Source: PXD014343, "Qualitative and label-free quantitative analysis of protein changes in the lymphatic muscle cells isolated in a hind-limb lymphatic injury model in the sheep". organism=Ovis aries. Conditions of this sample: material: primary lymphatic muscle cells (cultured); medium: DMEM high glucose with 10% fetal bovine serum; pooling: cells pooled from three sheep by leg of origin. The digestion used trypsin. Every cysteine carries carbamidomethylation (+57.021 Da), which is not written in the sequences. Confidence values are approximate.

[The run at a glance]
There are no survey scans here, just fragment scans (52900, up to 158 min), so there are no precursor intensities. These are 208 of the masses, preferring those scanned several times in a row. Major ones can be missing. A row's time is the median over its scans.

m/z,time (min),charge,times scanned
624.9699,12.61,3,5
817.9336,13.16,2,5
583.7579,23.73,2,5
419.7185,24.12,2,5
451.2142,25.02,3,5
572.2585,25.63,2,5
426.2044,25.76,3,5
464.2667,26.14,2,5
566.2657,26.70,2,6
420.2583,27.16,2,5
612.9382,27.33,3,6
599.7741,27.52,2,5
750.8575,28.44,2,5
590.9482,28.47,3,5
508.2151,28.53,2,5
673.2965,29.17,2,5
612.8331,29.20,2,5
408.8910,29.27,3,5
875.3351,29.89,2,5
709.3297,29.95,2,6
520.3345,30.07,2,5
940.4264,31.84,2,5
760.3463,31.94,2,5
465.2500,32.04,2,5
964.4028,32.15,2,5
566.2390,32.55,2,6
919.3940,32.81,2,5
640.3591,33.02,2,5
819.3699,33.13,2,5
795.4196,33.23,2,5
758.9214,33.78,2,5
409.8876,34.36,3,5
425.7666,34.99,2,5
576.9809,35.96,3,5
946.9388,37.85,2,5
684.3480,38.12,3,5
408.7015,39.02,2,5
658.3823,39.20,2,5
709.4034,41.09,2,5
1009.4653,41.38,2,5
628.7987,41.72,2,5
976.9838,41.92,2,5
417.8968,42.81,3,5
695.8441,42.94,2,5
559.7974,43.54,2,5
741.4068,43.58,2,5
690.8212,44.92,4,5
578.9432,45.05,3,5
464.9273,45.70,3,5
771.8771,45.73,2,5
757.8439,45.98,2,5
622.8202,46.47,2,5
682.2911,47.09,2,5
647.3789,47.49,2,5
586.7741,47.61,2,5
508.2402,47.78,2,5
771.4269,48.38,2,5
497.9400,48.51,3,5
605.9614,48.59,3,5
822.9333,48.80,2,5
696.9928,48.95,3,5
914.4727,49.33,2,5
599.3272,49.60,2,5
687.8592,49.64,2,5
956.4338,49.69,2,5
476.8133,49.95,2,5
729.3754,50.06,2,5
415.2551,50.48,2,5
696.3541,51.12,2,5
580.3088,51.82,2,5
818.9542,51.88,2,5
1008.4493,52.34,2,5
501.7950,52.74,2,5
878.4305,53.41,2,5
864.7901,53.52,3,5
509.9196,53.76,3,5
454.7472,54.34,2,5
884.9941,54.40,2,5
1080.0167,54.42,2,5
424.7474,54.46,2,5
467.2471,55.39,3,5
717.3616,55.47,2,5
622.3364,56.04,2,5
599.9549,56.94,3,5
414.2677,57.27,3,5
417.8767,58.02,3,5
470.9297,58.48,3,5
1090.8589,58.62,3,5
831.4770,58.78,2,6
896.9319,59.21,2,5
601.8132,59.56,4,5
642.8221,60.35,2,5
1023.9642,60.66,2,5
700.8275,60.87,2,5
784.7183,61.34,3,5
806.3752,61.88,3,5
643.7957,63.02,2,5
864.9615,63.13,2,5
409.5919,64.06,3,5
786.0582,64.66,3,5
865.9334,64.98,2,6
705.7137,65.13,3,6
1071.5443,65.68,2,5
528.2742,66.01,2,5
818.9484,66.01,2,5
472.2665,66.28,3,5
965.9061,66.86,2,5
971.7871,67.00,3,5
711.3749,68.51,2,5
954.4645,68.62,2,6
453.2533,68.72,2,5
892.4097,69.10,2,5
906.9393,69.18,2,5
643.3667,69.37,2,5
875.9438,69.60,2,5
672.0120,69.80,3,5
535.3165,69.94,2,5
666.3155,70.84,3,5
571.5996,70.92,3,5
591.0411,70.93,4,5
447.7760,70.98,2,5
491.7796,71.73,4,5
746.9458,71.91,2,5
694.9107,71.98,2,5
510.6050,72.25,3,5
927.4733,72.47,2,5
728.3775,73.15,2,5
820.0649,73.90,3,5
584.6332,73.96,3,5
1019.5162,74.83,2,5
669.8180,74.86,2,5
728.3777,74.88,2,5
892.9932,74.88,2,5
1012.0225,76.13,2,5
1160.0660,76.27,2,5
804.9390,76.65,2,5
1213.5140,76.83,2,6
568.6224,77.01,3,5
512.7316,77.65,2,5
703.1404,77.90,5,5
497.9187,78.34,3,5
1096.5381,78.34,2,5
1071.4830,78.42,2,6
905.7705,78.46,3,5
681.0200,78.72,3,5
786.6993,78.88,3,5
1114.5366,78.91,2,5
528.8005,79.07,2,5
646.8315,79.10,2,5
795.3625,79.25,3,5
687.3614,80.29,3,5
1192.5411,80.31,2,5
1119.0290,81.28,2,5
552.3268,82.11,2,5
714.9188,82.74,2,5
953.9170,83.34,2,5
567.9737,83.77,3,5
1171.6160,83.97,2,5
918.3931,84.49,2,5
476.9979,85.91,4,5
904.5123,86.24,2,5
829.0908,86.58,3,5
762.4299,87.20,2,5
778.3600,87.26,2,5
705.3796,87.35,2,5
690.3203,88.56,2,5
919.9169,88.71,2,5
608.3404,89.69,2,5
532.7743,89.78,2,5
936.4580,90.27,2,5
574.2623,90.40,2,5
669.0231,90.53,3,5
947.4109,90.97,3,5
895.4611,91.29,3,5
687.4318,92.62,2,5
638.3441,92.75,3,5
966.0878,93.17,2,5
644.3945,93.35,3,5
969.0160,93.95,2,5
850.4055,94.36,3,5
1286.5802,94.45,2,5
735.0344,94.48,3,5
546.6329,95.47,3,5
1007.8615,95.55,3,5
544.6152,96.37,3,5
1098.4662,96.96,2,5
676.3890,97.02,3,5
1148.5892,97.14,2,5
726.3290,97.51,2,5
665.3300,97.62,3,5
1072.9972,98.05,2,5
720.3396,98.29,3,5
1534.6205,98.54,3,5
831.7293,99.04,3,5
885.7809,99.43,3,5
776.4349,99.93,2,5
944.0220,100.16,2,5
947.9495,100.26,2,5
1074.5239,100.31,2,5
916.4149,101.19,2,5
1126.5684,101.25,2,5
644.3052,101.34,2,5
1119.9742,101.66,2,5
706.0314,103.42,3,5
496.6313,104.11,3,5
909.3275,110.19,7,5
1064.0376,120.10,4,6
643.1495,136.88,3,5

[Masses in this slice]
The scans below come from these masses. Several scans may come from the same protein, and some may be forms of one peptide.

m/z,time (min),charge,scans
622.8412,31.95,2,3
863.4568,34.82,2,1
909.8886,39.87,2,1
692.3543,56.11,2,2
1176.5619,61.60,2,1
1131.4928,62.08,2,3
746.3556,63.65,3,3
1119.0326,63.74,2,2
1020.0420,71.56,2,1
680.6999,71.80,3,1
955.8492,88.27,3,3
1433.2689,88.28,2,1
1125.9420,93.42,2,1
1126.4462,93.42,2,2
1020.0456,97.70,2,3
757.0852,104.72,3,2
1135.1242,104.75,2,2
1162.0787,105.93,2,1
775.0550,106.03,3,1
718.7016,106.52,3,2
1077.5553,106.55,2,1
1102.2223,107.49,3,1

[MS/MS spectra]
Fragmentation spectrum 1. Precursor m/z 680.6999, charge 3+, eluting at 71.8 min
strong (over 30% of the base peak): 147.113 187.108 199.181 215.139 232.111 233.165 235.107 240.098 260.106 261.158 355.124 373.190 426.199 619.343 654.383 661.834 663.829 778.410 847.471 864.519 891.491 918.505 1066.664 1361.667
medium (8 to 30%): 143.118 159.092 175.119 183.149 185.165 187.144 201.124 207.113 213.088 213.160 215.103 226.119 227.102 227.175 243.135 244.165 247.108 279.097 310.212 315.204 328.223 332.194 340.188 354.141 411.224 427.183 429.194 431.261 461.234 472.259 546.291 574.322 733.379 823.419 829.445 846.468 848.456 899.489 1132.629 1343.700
Hits:
1. CVLVSNLNSTSPIPEIAPK isolated at M+1 - 85%
Source protein: Fatty acid synthase (FASN, A0AC11CTH7)
Explained peaks: 654.383 = y6; 232.111 = a2; 864.519 = y8; 260.106 = b2; 147.113 = y1; 373.190 = b3; 244.165 = y2; 315.204 = y3; 472.259 = b4

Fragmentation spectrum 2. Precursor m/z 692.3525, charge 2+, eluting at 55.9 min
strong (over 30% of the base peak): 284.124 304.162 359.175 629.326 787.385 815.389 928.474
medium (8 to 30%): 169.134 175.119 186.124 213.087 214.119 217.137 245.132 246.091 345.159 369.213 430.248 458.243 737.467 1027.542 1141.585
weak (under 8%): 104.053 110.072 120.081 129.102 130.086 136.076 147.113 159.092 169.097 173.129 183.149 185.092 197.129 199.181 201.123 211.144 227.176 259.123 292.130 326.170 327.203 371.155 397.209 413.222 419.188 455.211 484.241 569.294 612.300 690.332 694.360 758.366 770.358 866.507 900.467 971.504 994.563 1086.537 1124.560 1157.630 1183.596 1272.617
Hits:
1. LSPDAIPGNWASR - 99%
Source protein: Fatty acid synthase (FASN, A0AC11CTH7)
Explained peaks: 787.385 = y7; 284.124 = int. PDA; 175.119 = y1; 900.467 = y8; 971.504 = y9; 159.092 = immonium W; 770.358 = y7-NH3; 397.209 = int. PDAI; 1086.537 = y10; 371.155 = int. SPDA; 484.241 = b5; 690.332 = y6; 201.123 = b2; 173.129 = a2; 1183.596 = y11

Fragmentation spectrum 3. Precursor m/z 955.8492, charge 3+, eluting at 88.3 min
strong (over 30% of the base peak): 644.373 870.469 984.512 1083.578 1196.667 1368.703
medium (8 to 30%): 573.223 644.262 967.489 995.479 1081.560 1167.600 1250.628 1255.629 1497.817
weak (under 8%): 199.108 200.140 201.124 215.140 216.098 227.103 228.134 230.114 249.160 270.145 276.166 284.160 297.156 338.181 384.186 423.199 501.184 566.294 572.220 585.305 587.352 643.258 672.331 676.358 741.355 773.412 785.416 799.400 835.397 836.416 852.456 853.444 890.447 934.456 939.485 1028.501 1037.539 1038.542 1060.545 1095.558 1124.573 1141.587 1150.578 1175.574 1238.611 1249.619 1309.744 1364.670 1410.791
Hits:
1. LSSPAQSQTQLNLSTLLVNPEGPTLTR - 99%
Source protein: Fatty acid synthase (FASN, A0AC11CTH7)
Explained peaks: 870.469 = y8; 984.512 = y9; 1083.578 = y10; 1196.667 = y11; 644.373 = y6; 1368.703 = b13; 1255.629 = b12; 967.489 = y9-NH3; 1497.817 = y14; 228.134 = int. LN; 1141.587 = b11; 1028.501 = b10; 853.444 = y8-NH3; 297.156 = int. PAQ; 1238.611 = b12-NH3; 773.412 = y7; 587.352 = y5; 566.294 = b6-H2O; 1309.744 = y12; 270.145 = b3-H2O; 200.140 = int. LN-CO; 227.103 = int. PE; 1410.791 = y13; 852.456 = y8-H2O; 799.400 = b8; 201.124 = b2; 276.166 = y2; 215.140 = int. TL; 384.186 = int. SPAQ; 230.114 = int. QT; 216.098 = int. QS; 199.108 = int. PT

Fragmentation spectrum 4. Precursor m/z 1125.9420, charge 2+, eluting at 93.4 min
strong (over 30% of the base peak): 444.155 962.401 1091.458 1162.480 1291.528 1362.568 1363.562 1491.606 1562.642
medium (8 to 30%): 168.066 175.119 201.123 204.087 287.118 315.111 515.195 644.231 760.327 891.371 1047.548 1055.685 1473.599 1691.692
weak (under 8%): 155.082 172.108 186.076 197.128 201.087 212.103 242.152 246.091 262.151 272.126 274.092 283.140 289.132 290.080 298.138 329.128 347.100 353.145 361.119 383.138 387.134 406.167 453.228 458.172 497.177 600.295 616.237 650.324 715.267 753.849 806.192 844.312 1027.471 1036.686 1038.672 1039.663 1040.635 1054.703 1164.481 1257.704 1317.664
Hits:
1. MNPGCEAEAEAEAMCFFMR - 99%
Source protein: Fatty acid synthase (FASN, A0AC11CTH7)
Explained peaks: 1162.480 = y9; 1562.642 = y13; 1291.528 = y10; 1491.606 = y12; 1363.562 = y11 iso1; 1362.568 = y11; 962.401 = y7; 444.155 = int. PGCE; 1091.458 = y8; 315.111 = int. PGC; 1691.692 = y14; 515.195 = int. PGCEA; 175.119 = y1; 760.327 = y5; 891.371 = y6; 644.231 = int. PGCEAE; 1473.599 = y12-H2O; 290.080 = int. CE; 155.082 = int. PG; 246.091 = b2; 201.087 = int. EA; 600.295 = y4; 453.228 = y3; 361.119 = int. CEA; 383.138 = b4-NH3; 347.100 = int. GCE; 289.132 = y2-NH3; 212.103 = int. NP; 272.126 = int. AEA

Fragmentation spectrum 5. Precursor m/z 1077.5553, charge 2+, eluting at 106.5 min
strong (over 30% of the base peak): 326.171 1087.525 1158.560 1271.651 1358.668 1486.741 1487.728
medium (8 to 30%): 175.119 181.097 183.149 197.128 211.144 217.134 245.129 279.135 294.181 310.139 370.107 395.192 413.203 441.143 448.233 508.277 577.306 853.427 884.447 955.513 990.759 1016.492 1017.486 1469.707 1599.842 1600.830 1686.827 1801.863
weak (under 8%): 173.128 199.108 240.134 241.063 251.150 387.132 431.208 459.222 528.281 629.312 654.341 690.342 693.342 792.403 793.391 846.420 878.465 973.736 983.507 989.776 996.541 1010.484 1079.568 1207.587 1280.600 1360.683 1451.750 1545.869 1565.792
Hits:
1. AAPLDSIQSLAAYYIECIR - 90%
Source protein: Fatty acid synthase (FASN, A0AC11CTH7)
Explained peaks: 1358.668 = y11; 1158.560 = y9; 326.171 = int. PLD; 1087.525 = y8; 1486.741 = y12; 1271.651 = y10; 853.427 = y6; 1016.492 = y7; 413.203 = int. PLDS; 183.149 = int. PL-CO; 211.144 = int. PL; 1599.842 = y13; 175.119 = y1; 448.233 = y3; 1801.863 = y15; 1686.827 = y14; 1469.707 = y12-NH3; 240.134 = b3; 654.341 = int. PLDSIQ; 431.208 = y3-NH3; 996.541 = b10

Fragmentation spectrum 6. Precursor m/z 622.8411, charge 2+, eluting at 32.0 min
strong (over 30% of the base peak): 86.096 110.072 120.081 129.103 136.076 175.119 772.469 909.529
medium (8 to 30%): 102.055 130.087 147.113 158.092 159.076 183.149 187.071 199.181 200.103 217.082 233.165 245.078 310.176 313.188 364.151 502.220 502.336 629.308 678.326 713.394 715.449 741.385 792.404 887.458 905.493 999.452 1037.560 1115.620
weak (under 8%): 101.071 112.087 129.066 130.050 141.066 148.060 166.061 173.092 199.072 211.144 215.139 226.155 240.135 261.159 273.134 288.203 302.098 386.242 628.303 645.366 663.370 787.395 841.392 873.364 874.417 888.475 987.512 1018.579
Hits:
1. ATYHGNVTLLR - 99%
Source protein: Fatty acid synthase (FASN, A0AC11CTH7)
Explained peaks: 772.469 = y7; 909.529 = y8; 110.072 = immonium H; 86.096 = immonium L/I; 175.119 = y1; 136.076 = immonium Y; 158.092 = y1-NH3; 715.449 = y6; 502.336 = y4; 112.087 = immonium R-NH3; 288.203 = y2; 215.139 = int. TL; 173.092 = b2
Likely also present: DEGTYTCELR (2+), giving 245.078 = b2; 302.098 = b3; 678.326 = y5; 841.392 = y6; 999.452 = y8

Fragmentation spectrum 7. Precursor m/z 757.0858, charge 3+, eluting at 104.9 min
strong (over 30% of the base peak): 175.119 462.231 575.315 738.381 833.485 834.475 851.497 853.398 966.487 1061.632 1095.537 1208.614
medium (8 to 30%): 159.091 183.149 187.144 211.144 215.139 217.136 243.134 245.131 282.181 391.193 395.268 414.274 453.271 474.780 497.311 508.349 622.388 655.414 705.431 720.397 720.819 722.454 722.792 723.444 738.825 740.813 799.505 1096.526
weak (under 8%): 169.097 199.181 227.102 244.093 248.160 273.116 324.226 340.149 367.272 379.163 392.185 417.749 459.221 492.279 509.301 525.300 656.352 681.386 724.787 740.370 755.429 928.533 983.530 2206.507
Hits:
1. IPALLNTQPLLELDYIATDR - 99%
Source protein: Fatty acid synthase (FASN, A0AC11CTH7)
Explained peaks: 738.381 = y6; 851.497 = b8; 853.398 = y7; 1208.614 = y10; 966.487 = y8; 1095.537 = y9; 175.119 = y1; 462.231 = y4; 1061.632 = b10; 833.485 = b8-H2O; 575.315 = y5; 834.475 = b8-NH3; 183.149 = a2; 215.139 = int. LE-CO; 211.144 = b2; 395.268 = b4; 243.134 = int. LE; 622.388 = b6; 282.181 = b3; 508.349 = b5; 453.271 = int. PLLE; 391.193 = y3; 705.431 = b7-H2O; 723.444 = b7; 367.272 = a4; 681.386 = int. PLLELD; 324.226 = int. PLL; 392.185 = int. LDY; 169.097 = int. PA; 273.116 = y2-NH3

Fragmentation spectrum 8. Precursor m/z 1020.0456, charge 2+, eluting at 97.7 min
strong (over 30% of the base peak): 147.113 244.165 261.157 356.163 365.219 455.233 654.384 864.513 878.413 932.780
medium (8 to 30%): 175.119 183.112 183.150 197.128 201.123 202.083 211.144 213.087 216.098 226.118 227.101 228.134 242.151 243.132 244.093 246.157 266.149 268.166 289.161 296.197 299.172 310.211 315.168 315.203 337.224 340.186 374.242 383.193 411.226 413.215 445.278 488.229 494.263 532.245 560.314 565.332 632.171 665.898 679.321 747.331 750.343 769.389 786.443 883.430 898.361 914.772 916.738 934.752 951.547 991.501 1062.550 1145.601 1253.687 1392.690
Hits:
1. CVLVSNLNSTSPIPEIAPK - 90%
Source protein: Fatty acid synthase (FASN, A0AC11CTH7)
Explained peaks: 654.384 = y6; 147.113 = y1; 864.513 = y8; 244.165 = y2; 315.203 = y3; 769.389 = b7-NH3; 1253.687 = y12; 411.226 = int. PEIA; 951.547 = y9; 315.168 = int. SNL; 340.186 = int. IPE; 883.430 = b8-NH3

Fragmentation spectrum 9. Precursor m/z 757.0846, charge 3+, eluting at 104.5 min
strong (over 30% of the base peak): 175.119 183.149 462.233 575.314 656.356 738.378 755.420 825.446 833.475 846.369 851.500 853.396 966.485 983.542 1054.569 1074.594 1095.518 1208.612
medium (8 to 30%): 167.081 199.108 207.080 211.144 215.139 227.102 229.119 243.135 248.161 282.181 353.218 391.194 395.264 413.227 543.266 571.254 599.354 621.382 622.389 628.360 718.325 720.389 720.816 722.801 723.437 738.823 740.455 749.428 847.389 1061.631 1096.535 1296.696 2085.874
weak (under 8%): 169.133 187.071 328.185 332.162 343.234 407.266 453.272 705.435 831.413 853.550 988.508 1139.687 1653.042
Same precursor as scan 7 and at about the same time. Shared peaks include that scan's y3, y4, y5, y6, y7, y8, y9 and y10.
Hits:
1. IPALLNTQPLLELDYIATDR - 99%
Source protein: Fatty acid synthase (FASN, A0AC11CTH7)
Explained peaks: 738.378 = y6; 851.500 = b8; 853.396 = y7; 966.485 = y8; 175.119 = y1; 1208.612 = y10; 833.475 = b8-H2O; 462.233 = y4; 1095.518 = y9; 575.314 = y5; 183.149 = a2; 622.389 = b6; 211.144 = b2; 395.264 = b4; 243.135 = int. LE; 391.194 = y3; 215.139 = int. LE-CO; 282.181 = b3; 723.437 = b7; 1061.631 = b10; 229.119 = int. LD; 453.272 = int. PLLE; 705.435 = b7-H2O

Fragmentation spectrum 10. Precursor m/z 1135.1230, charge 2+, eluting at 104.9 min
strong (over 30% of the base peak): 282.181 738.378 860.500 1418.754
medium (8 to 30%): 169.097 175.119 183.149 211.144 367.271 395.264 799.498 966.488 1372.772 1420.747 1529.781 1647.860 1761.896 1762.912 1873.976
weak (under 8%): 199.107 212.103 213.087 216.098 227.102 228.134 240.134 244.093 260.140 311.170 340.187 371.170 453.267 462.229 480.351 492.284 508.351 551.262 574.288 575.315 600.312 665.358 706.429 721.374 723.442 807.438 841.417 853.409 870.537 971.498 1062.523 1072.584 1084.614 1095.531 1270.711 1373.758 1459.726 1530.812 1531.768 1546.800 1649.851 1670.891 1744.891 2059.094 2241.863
Same neutral mass as scan 9, in a different charge state and at about the same time. Shared peaks include scan 9's b7, y1, y4, y5, y6, y7, y8 and y9.
Hits:
1. IPALLNTQPLLELDYIATDR - 99%
Source protein: Fatty acid synthase (FASN, A0AC11CTH7)
Explained peaks: 1418.754 = y12; 282.181 = b3; 738.378 = y6; 1762.912 = y15 iso1; 395.264 = b4; 1647.860 = y14; 1761.896 = y15; 367.271 = a4; 966.488 = y8; 175.119 = y1; 169.097 = int. PA; 1529.781 = y13-NH3; 183.149 = a2; 211.144 = b2; 1546.800 = y13; 1095.531 = y9; 462.229 = y4; 1744.891 = y15-NH3; 228.134 = int. LN; 480.351 = a5; 2059.094 = y18; 575.315 = y5; 216.098 = int. NT; 853.409 = y7; 453.267 = int. PLLE; 508.351 = b5; 723.442 = b7

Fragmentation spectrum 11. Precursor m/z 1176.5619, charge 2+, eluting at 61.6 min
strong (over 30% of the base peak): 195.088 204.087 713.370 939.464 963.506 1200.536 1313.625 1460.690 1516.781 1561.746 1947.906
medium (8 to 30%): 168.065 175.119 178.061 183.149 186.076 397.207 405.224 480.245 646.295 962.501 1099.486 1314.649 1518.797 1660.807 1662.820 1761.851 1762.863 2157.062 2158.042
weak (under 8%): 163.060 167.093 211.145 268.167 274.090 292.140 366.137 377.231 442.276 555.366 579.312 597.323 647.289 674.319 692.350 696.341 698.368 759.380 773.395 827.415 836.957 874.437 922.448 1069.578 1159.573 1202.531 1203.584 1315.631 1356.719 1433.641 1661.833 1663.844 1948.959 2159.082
Hits:
1. GHPLGETVTFLTCPEPQQGQR - 90%
Source protein: Fatty acid synthase (FASN, A0AC11CTH7)
Explained peaks: 1561.746 = y13; 939.464 = y8; 1200.536 = y10; 713.370 = y6; 1947.906 = y17; 195.088 = b2; 1460.690 = y12; 1313.625 = y11; 1099.486 = y9; 1762.863 = y15 iso1; 397.207 = int. PLGE; 1761.851 = y15; 175.119 = y1; 2158.042 = y19; 183.149 = int. PL-CO; 405.224 = b4; 1660.807 = y14; 674.319 = b7-H2O; 696.341 = y6-NH3; 773.395 = b8-H2O; 211.145 = int. PL; 268.167 = int. PLG; 292.140 = b3; 922.448 = y8-NH3; 377.231 = a4; 874.437 = b9-H2O; 597.323 = int. PLGETV; 167.093 = a2

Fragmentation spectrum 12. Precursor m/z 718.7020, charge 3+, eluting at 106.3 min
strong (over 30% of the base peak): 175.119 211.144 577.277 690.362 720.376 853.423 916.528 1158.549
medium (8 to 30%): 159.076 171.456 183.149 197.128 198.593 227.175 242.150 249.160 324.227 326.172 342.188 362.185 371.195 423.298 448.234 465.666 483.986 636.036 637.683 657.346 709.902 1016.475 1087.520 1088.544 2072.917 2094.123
The same neutral mass as scan 5, at another charge and at about the same time. Recurring here: that scan's y1, y3, y6, y7, y8 and y9.
Hits:
1. AAPLDSIQSLAAYYIECIR - 90%
Source protein: Fatty acid synthase (FASN, A0AC11CTH7)
Explained peaks: 853.423 = y6; 690.362 = y5; 175.119 = y1; 577.277 = y4; 1158.549 = y9; 1087.520 = y8; 1016.475 = y7; 448.234 = y3; 326.172 = int. PLD

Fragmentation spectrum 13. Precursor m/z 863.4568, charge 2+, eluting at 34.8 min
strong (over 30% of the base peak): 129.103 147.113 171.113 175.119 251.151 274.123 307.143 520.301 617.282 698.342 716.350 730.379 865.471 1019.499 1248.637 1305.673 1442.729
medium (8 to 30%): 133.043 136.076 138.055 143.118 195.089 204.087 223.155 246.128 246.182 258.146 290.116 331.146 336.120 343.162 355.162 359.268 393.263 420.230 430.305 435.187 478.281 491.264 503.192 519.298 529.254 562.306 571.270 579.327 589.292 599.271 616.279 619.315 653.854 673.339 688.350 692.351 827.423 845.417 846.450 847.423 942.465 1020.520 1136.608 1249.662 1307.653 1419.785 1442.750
Hits:
1. AVLHGTKPTQMAALCK - 99%
Source protein: Fatty acid synthase (FASN, A0AC11CTH7)
Explained peaks: 307.143 = y2; 129.103 = y1-H2O; 1305.673 = y12; 1019.499 = y9; 147.113 = y1; 274.123 = int. MAA; 1248.637 = y11; 1442.729 = y13; 171.113 = b2; 133.043 = immonium C(cam); 143.118 = a2; 1419.785 = b14; 562.306 = y5; 420.230 = y3; 653.854 = b13^2; 478.281 = b5; 579.327 = b6; 491.264 = y4; 331.146 = int. QMA; 290.116 = y2-NH3

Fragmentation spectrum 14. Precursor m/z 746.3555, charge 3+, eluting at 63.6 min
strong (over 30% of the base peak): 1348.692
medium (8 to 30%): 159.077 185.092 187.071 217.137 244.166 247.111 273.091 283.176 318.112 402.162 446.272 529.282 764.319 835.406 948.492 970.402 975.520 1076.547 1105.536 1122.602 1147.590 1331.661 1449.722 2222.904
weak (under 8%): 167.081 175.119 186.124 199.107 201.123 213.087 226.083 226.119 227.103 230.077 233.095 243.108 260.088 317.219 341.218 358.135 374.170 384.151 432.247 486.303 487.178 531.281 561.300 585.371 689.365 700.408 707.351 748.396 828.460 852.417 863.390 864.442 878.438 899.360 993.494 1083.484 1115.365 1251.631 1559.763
Hits:
1. DAMLDNQTPEFFQDVNKPK - 99%
Source protein: Fatty acid synthase (FASN, A0AC11CTH7)
Explained peaks: 1348.692 = y11; 187.071 = b2; 159.077 = a2; 1449.722 = y12; 244.166 = y2; 318.112 = b3; 975.520 = y8; 1122.602 = y9; 764.319 = int. PEFFQD; 1331.661 = y11-NH3; 585.371 = y5; 374.170 = int. PEF; 700.408 = y6; 227.103 = int. PE; 828.460 = y7; 1251.631 = y10; 243.108 = int. NQ; 486.303 = y4; 199.107 = int. TP; 1559.763 = y13-H2O; 230.077 = int. DN; 358.135 = int. DNQ

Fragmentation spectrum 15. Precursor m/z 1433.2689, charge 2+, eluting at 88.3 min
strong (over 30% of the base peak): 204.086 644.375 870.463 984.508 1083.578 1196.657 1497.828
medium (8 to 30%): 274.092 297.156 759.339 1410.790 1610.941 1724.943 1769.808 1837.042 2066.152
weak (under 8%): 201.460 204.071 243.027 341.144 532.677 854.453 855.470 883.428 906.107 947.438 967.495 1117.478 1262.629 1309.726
The same neutral mass as scan 3, in a different charge state and at about the same time. Shared peaks include scan 3's y6, y8, y9, y10, y11, y12, y13 and y14.
Hits:
1. LSSPAQSQTQLNLSTLLVNPEGPTLTR - 90%
Source protein: Fatty acid synthase (FASN, A0AC11CTH7)
Explained peaks: 984.508 = y9; 870.463 = y8; 1497.828 = y14; 644.375 = y6; 1196.657 = y11; 1083.578 = y10; 1724.943 = y16; 1410.790 = y13; 297.156 = int. PAQ; 1309.726 = y12; 967.495 = y9-NH3; 883.428 = b9-NH3; 854.453 = y16-NH3^2; 341.144 = int. NPE

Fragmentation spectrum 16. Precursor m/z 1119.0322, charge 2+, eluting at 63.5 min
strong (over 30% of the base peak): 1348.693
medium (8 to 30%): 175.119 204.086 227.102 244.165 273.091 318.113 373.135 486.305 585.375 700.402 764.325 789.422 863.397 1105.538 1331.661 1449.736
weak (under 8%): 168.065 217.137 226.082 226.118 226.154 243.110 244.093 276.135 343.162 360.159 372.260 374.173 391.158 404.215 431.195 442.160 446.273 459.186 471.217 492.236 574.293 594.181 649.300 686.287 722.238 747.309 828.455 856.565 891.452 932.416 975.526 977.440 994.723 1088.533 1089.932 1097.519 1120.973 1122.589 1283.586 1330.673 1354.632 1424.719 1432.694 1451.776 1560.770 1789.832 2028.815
The same neutral mass as scan 14, at another charge and at about the same time. Shared peaks include scan 14's y4, y5, y6, y7, y8, y9, y11 and y12.
Hits:
1. DAMLDNQTPEFFQDVNKPK - 99%
Source protein: Fatty acid synthase (FASN, A0AC11CTH7)
Explained peaks: 1348.693 = y11; 318.113 = b3; 1449.736 = y12; 764.325 = int. PEFFQD; 244.165 = y2; 1331.661 = y11-NH3; 585.375 = y5; 700.402 = y6; 486.305 = y4; 227.102 = int. PE; 1122.589 = y9; 431.195 = b4; 649.300 = int. PEFFQ; 374.173 = int. PEF; 226.154 = y2-H2O; 975.526 = y8; 1330.673 = y11-H2O; 343.162 = int. LDN; 1432.694 = y12-NH3; 1789.832 = y15-NH3; 360.159 = int. MLD; 1560.770 = y13-NH3; 372.260 = y3; 391.158 = int. FQD; 276.135 = int. FQ; 244.093 = int. QD; 459.186 = int. DNQT; 243.110 = int. NQ; 828.455 = y7; 471.217 = int. LDNQ

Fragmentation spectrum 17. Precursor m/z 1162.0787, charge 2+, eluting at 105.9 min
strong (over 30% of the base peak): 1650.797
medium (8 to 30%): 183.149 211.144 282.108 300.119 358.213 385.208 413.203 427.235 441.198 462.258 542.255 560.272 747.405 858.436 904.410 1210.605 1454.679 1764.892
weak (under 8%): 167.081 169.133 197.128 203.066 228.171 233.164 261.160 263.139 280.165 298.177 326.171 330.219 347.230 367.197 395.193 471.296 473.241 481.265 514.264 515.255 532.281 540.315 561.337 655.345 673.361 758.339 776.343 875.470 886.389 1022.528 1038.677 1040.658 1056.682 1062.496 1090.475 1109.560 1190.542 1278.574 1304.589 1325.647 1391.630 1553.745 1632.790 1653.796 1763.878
Hits:
1. DSPIFLPVEDTSFQWVDSLK - 99%
Source protein: Fatty acid synthase (FASN, A0AC11CTH7)
Explained peaks: 1650.797 = y14; 413.203 = b4; 560.272 = b5; 358.213 = int. PIF; 211.144 = int. PI; 282.108 = b3-H2O; 183.149 = int. PI-CO; 747.405 = y6; 542.255 = b5-H2O; 385.208 = a4; 300.119 = b3; 441.198 = int. PVED; 462.258 = y4; 1454.679 = y12; 1764.892 = y15 iso1; 1210.605 = y10; 858.436 = y7-NH3; 1325.647 = y11; 1022.528 = y8; 673.361 = b6; 875.470 = y7; 169.133 = int. PV-CO; 1632.790 = y14-H2O; 1763.878 = y15; 655.345 = b6-H2O; 395.193 = b4-H2O; 1109.560 = y9; 298.177 = int. SPI; 280.165 = int. SPI-H2O; 197.128 = int. PV; 326.171 = int. PVE; 347.230 = y3; 261.160 = int. IF; 233.164 = int. IF-CO; 1553.745 = y13; 203.066 = b2; 471.296 = int. PIFL

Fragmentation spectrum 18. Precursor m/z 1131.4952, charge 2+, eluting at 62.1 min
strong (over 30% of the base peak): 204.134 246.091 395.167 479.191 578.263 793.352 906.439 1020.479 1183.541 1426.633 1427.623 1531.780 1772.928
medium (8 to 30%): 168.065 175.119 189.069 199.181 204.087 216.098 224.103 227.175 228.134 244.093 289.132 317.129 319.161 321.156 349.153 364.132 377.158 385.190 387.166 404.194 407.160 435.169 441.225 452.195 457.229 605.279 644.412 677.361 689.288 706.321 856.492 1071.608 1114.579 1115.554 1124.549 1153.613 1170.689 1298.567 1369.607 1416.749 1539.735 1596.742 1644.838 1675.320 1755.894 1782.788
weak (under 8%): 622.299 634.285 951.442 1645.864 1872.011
Hits:
1. MGGAYGEGLGADYNLSQVCDGK - 99%
Source protein: Fatty acid synthase (FASN, A0AC11CTH7)
Explained peaks: 479.191 = y4; 793.352 = y7; 578.263 = y5; 1020.479 = y9; 204.134 = y2; 1426.633 = y13; 1183.541 = y10; 906.439 = y8; 246.091 = b3; 289.132 = a4; 317.129 = b4; 689.288 = y6-NH3; 706.321 = y6; 1298.567 = y11; 319.161 = y3; 1782.788 = y17; 1596.742 = y15; 349.153 = int. GGAY; 244.093 = int. GEG; 1369.607 = y12; 189.069 = b2; 228.134 = int. NL; 216.098 = int. SQ

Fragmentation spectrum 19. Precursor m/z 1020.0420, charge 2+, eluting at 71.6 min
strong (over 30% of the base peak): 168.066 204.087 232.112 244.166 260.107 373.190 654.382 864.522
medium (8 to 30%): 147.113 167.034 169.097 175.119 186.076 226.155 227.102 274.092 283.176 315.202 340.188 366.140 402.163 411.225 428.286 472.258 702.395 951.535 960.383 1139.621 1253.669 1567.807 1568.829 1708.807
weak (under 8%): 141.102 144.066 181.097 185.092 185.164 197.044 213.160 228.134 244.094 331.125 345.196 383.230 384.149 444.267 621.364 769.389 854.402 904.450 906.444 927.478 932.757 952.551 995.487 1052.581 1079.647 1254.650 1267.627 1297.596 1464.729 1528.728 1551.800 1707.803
The same precursor as scan 8, but 26 min earlier. Recurring here: that scan's y1, y2, y3, y6, y8 and y12.
Hits:
1. CVLVSNLNSTSPIPEIAPK - 99%
Source protein: Fatty acid synthase (FASN, A0AC11CTH7)
Explained peaks: 654.382 = y6; 373.190 = b3; 260.107 = b2; 232.112 = a2; 244.166 = y2; 864.522 = y8; 411.225 = int. PEIA; 315.202 = y3; 1253.669 = y12; 340.188 = int. IPE; 227.102 = int. PE; 1139.621 = y11; 147.113 = y1; 169.097 = int. AP; 428.286 = y4; 226.155 = y2-H2O; 472.258 = b4; 345.196 = a3; 185.164 = int. VL-CO; 213.160 = int. VL; 621.364 = int. PIPEIA; 769.389 = b7-NH3; 141.102 = int. AP-CO; 185.092 = int. SP; 228.134 = int. NL

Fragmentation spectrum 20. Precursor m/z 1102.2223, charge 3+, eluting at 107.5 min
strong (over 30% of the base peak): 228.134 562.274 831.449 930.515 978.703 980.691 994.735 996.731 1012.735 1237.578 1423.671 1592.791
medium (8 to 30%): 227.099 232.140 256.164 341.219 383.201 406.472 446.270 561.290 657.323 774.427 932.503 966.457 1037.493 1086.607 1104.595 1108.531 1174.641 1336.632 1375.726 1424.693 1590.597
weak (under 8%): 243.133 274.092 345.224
Hits:
1. NILADSSSQPVWLMAVGCTTSGVVGLVNCLR - 90%
Source protein: Fatty acid synthase (FASN, A0AC11CTH7)
Explained peaks: 831.449 = y7; 930.515 = y8; 1592.791 = y15; 228.134 = b2; 562.274 = y4; 1086.607 = y10; 1375.726 = y13; 341.219 = b3; 774.427 = y6; 256.164 = int. GVV

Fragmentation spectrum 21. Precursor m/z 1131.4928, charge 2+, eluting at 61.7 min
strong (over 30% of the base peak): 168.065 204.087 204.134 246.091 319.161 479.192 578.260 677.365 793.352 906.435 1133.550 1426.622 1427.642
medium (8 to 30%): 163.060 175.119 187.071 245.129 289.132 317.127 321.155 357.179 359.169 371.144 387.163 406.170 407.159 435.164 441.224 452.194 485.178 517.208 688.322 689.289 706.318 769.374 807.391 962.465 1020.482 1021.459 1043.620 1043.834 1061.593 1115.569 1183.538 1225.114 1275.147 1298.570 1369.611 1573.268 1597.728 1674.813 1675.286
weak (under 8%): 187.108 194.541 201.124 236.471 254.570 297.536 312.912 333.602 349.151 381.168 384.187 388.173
The same precursor as scan 18 and at about the same time. Recurring here: that scan's y6, y7, y8, y9, y10, y11, y12 and y13.
Hits:
1. MGGAYGEGLGADYNLSQVCDGK - 99%
Source protein: Fatty acid synthase (FASN, A0AC11CTH7)
Explained peaks: 793.352 = y7; 479.192 = y4; 578.260 = y5; 1426.622 = y13; 204.134 = y2; 246.091 = b3; 906.435 = y8; 319.161 = y3; 289.132 = a4; 1183.538 = y10; 1298.570 = y11; 1020.482 = y9; 1369.611 = y12; 706.318 = y6; 317.127 = b4; 357.179 = int. GEGL; 689.289 = y6-NH3; 187.071 = int. GE; 407.159 = int. YGEG; 349.151 = int. GGAY; 201.124 = int. LS; 187.108 = y2-NH3

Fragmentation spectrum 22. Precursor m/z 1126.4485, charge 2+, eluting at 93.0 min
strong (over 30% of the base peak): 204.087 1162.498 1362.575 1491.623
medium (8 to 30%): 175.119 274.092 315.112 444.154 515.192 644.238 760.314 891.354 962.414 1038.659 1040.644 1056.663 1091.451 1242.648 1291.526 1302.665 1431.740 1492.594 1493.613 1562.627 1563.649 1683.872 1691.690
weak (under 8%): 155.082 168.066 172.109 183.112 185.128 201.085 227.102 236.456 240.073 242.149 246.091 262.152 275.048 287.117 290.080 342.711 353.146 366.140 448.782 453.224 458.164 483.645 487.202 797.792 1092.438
Hits:
1. MNPGCEAEAEAEAMCFFMR isolated at M+1 - 99%
Source protein: Fatty acid synthase (FASN, A0AC11CTH7)
Explained peaks: 1362.575 = y11; 1162.498 = y9; 1491.623 = y12; 962.414 = y7; 175.119 = y1; 444.154 = int. PGCE; 315.112 = int. PGC; 1291.526 = y10; 1091.451 = y8; 1562.627 = y13; 1691.690 = y14; 515.192 = int. PGCEA; 891.354 = y6; 644.238 = int. PGCEAE; 760.314 = y5; 155.082 = int. PG; 290.080 = int. CE; 246.091 = b2; 201.085 = int. EA; 453.224 = y3

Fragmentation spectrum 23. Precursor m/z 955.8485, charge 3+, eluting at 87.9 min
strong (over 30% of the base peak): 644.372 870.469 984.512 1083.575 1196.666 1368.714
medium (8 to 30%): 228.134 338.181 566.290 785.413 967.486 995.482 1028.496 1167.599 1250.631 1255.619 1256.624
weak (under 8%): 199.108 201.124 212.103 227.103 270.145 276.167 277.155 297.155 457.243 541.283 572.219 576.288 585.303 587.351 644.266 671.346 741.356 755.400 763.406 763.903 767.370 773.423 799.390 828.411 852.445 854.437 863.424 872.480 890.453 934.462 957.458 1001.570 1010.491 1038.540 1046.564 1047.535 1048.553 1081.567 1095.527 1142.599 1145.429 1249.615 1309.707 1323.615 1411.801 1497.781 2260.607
Same neutral mass as scan 15, in a different charge state and at about the same time. The peaks in common include that scan's y6, y8, y9, y10 and y11.
Hits:
1. LSSPAQSQTQLNLSTLLVNPEGPTLTR - 99%
Source protein: Fatty acid synthase (FASN, A0AC11CTH7)
Explained peaks: 870.469 = y8; 984.512 = y9; 1083.575 = y10; 1368.714 = b13; 644.372 = y6; 1196.666 = y11; 967.486 = y9-NH3; 1256.624 = b12 iso1; 1255.619 = b12; 1028.496 = b10; 228.134 = int. LN; 566.290 = b6-H2O; 297.155 = int. PAQ; 227.103 = int. PE; 270.145 = b3-H2O; 799.390 = b8; 201.124 = b2; 276.167 = y2; 457.243 = int. TQLN; 755.400 = y7-H2O; 587.351 = y5; 212.103 = int. NP; 773.423 = y7; 1010.491 = b10-H2O; 199.108 = int. PT

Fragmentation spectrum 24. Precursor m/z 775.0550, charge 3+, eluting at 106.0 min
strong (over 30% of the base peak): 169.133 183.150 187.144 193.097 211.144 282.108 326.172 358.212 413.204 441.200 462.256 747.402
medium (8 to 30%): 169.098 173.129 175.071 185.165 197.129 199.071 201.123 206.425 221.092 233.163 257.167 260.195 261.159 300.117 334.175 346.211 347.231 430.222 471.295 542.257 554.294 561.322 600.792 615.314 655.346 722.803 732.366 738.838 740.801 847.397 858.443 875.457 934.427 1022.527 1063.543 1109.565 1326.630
The same neutral mass as scan 17, in a different charge state and at about the same time. Shared peaks include scan 17's b3, b4, y3, y4, y6, y7, y8 and y9.
Hits:
1. DSPIFLPVEDTSFQWVDSLK - 99%
Source protein: Fatty acid synthase (FASN, A0AC11CTH7)
Explained peaks: 747.402 = y6; 462.256 = y4; 358.212 = int. PIF; 282.108 = b3-H2O; 413.204 = b4; 441.200 = int. PVED; 326.172 = int. PVE; 1109.565 = y9; 1022.527 = y8; 875.457 = y7; 561.322 = y5; 858.443 = y7-NH3; 542.257 = b5-H2O; 655.346 = b6-H2O; 471.295 = int. PIFL; 347.231 = y3; 300.117 = b3; 175.071 = a2; 260.195 = y2

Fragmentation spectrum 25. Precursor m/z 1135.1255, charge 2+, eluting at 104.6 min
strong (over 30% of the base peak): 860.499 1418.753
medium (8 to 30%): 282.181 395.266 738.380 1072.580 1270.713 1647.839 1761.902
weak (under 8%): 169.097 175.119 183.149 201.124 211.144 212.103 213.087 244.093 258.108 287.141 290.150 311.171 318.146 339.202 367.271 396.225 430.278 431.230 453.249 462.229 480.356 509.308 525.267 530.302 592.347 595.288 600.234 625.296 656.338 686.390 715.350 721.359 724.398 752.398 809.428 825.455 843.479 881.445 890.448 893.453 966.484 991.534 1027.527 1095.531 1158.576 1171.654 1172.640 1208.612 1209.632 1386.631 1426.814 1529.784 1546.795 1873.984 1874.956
The same neutral mass as scan 7, at another charge and at about the same time. Shared peaks include that scan's b3, b4, y1, y4, y6, y8, y9 and y10.
Hits:
1. IPALLNTQPLLELDYIATDR - 99%
Source protein: Fatty acid synthase (FASN, A0AC11CTH7)
Explained peaks: 1418.753 = y12; 282.181 = b3; 738.380 = y6; 1761.902 = y15; 1647.839 = y14; 395.266 = b4; 367.271 = a4; 175.119 = y1; 339.202 = int. QPL; 211.144 = b2; 169.097 = int. PA; 183.149 = a2; 1095.531 = y9; 966.484 = y8; 1874.956 = y16; 1529.784 = y13-NH3; 1546.795 = y13; 1208.612 = y10; 462.229 = y4; 509.308 = int. PALLN; 881.445 = y15^2; 721.359 = y6-NH3; 290.150 = y2

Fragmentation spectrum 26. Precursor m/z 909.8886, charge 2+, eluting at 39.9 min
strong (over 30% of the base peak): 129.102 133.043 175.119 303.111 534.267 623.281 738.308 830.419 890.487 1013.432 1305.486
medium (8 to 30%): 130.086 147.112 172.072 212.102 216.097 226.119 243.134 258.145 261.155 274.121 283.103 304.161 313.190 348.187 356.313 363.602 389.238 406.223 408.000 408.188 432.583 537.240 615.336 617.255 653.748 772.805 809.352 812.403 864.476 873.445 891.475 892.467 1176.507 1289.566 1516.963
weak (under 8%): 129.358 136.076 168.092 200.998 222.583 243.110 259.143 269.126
Hits:
1. GNAGQTNYGFAN(+0.98)STMER - 98%
Source protein: Fatty acid synthase (FASN, A0AC11CTH7)
Explained peaks: 1013.432 = y9; 175.119 = y1; 623.281 = y5; 738.308 = y6; 1176.507 = y10; 809.352 = y7; 172.072 = b2; 283.103 = b4-NH3; 304.161 = y2; 243.110 = b3; 136.076 = immonium Y

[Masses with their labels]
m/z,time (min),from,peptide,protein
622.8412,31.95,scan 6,ATYHGNVTLLR,FASN
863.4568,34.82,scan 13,AVLHGTKPTQMAALCK,FASN
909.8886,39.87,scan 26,GNAGQTNYGFAN(+0.98)STMER,FASN
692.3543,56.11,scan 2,LSPDAIPGNWASR,FASN
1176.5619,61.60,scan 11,GHPLGETVTFLTCPEPQQGQR,FASN
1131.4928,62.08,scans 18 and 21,MGGAYGEGLGADYNLSQVCDGK,FASN
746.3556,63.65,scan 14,DAMLDNQTPEFFQDVNKPK,FASN
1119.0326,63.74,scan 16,DAMLDNQTPEFFQDVNKPK,FASN
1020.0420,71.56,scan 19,CVLVSNLNSTSPIPEIAPK,FASN
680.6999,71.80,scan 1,CVLVSNLNSTSPIPEIAPK isolated at M+1,FASN
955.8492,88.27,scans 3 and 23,LSSPAQSQTQLNLSTLLVNPEGPTLTR,FASN
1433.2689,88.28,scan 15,LSSPAQSQTQLNLSTLLVNPEGPTLTR,FASN
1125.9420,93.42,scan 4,MNPGCEAEAEAEAMCFFMR,FASN
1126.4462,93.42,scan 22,MNPGCEAEAEAEAMCFFMR isolated at M+1,FASN
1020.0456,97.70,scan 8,CVLVSNLNSTSPIPEIAPK,FASN
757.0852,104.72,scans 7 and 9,IPALLNTQPLLELDYIATDR,FASN
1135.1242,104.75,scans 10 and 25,IPALLNTQPLLELDYIATDR,FASN
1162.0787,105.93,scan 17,DSPIFLPVEDTSFQWVDSLK,FASN
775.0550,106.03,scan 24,DSPIFLPVEDTSFQWVDSLK,FASN
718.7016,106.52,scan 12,AAPLDSIQSLAAYYIECIR,FASN
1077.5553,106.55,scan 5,AAPLDSIQSLAAYYIECIR,FASN
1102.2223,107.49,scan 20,NILADSSSQPVWLMAVGCTTSGVVGLVNCLR,FASN

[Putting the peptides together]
- Scans 1, 2, 3, 4, 5, 6, 7, 8, 9, 10, 11, 12, 13, 14, 15, 16, 17, 18, 19, 20, 21, 22, 23, 24, 25 and 26: 14 peptides of Fatty acid synthase (FASN, A0AC11CTH7). These scans cover residues 1269-1288, 1363-1383, 1424-1474, 1484-1502, 1596-1608, 1876-1891, 1990-2008, 2040-2056, 2220-2246, 2289-2307, 2368-2386, 2450-2460 and 2463-2484 of its 2524 residues.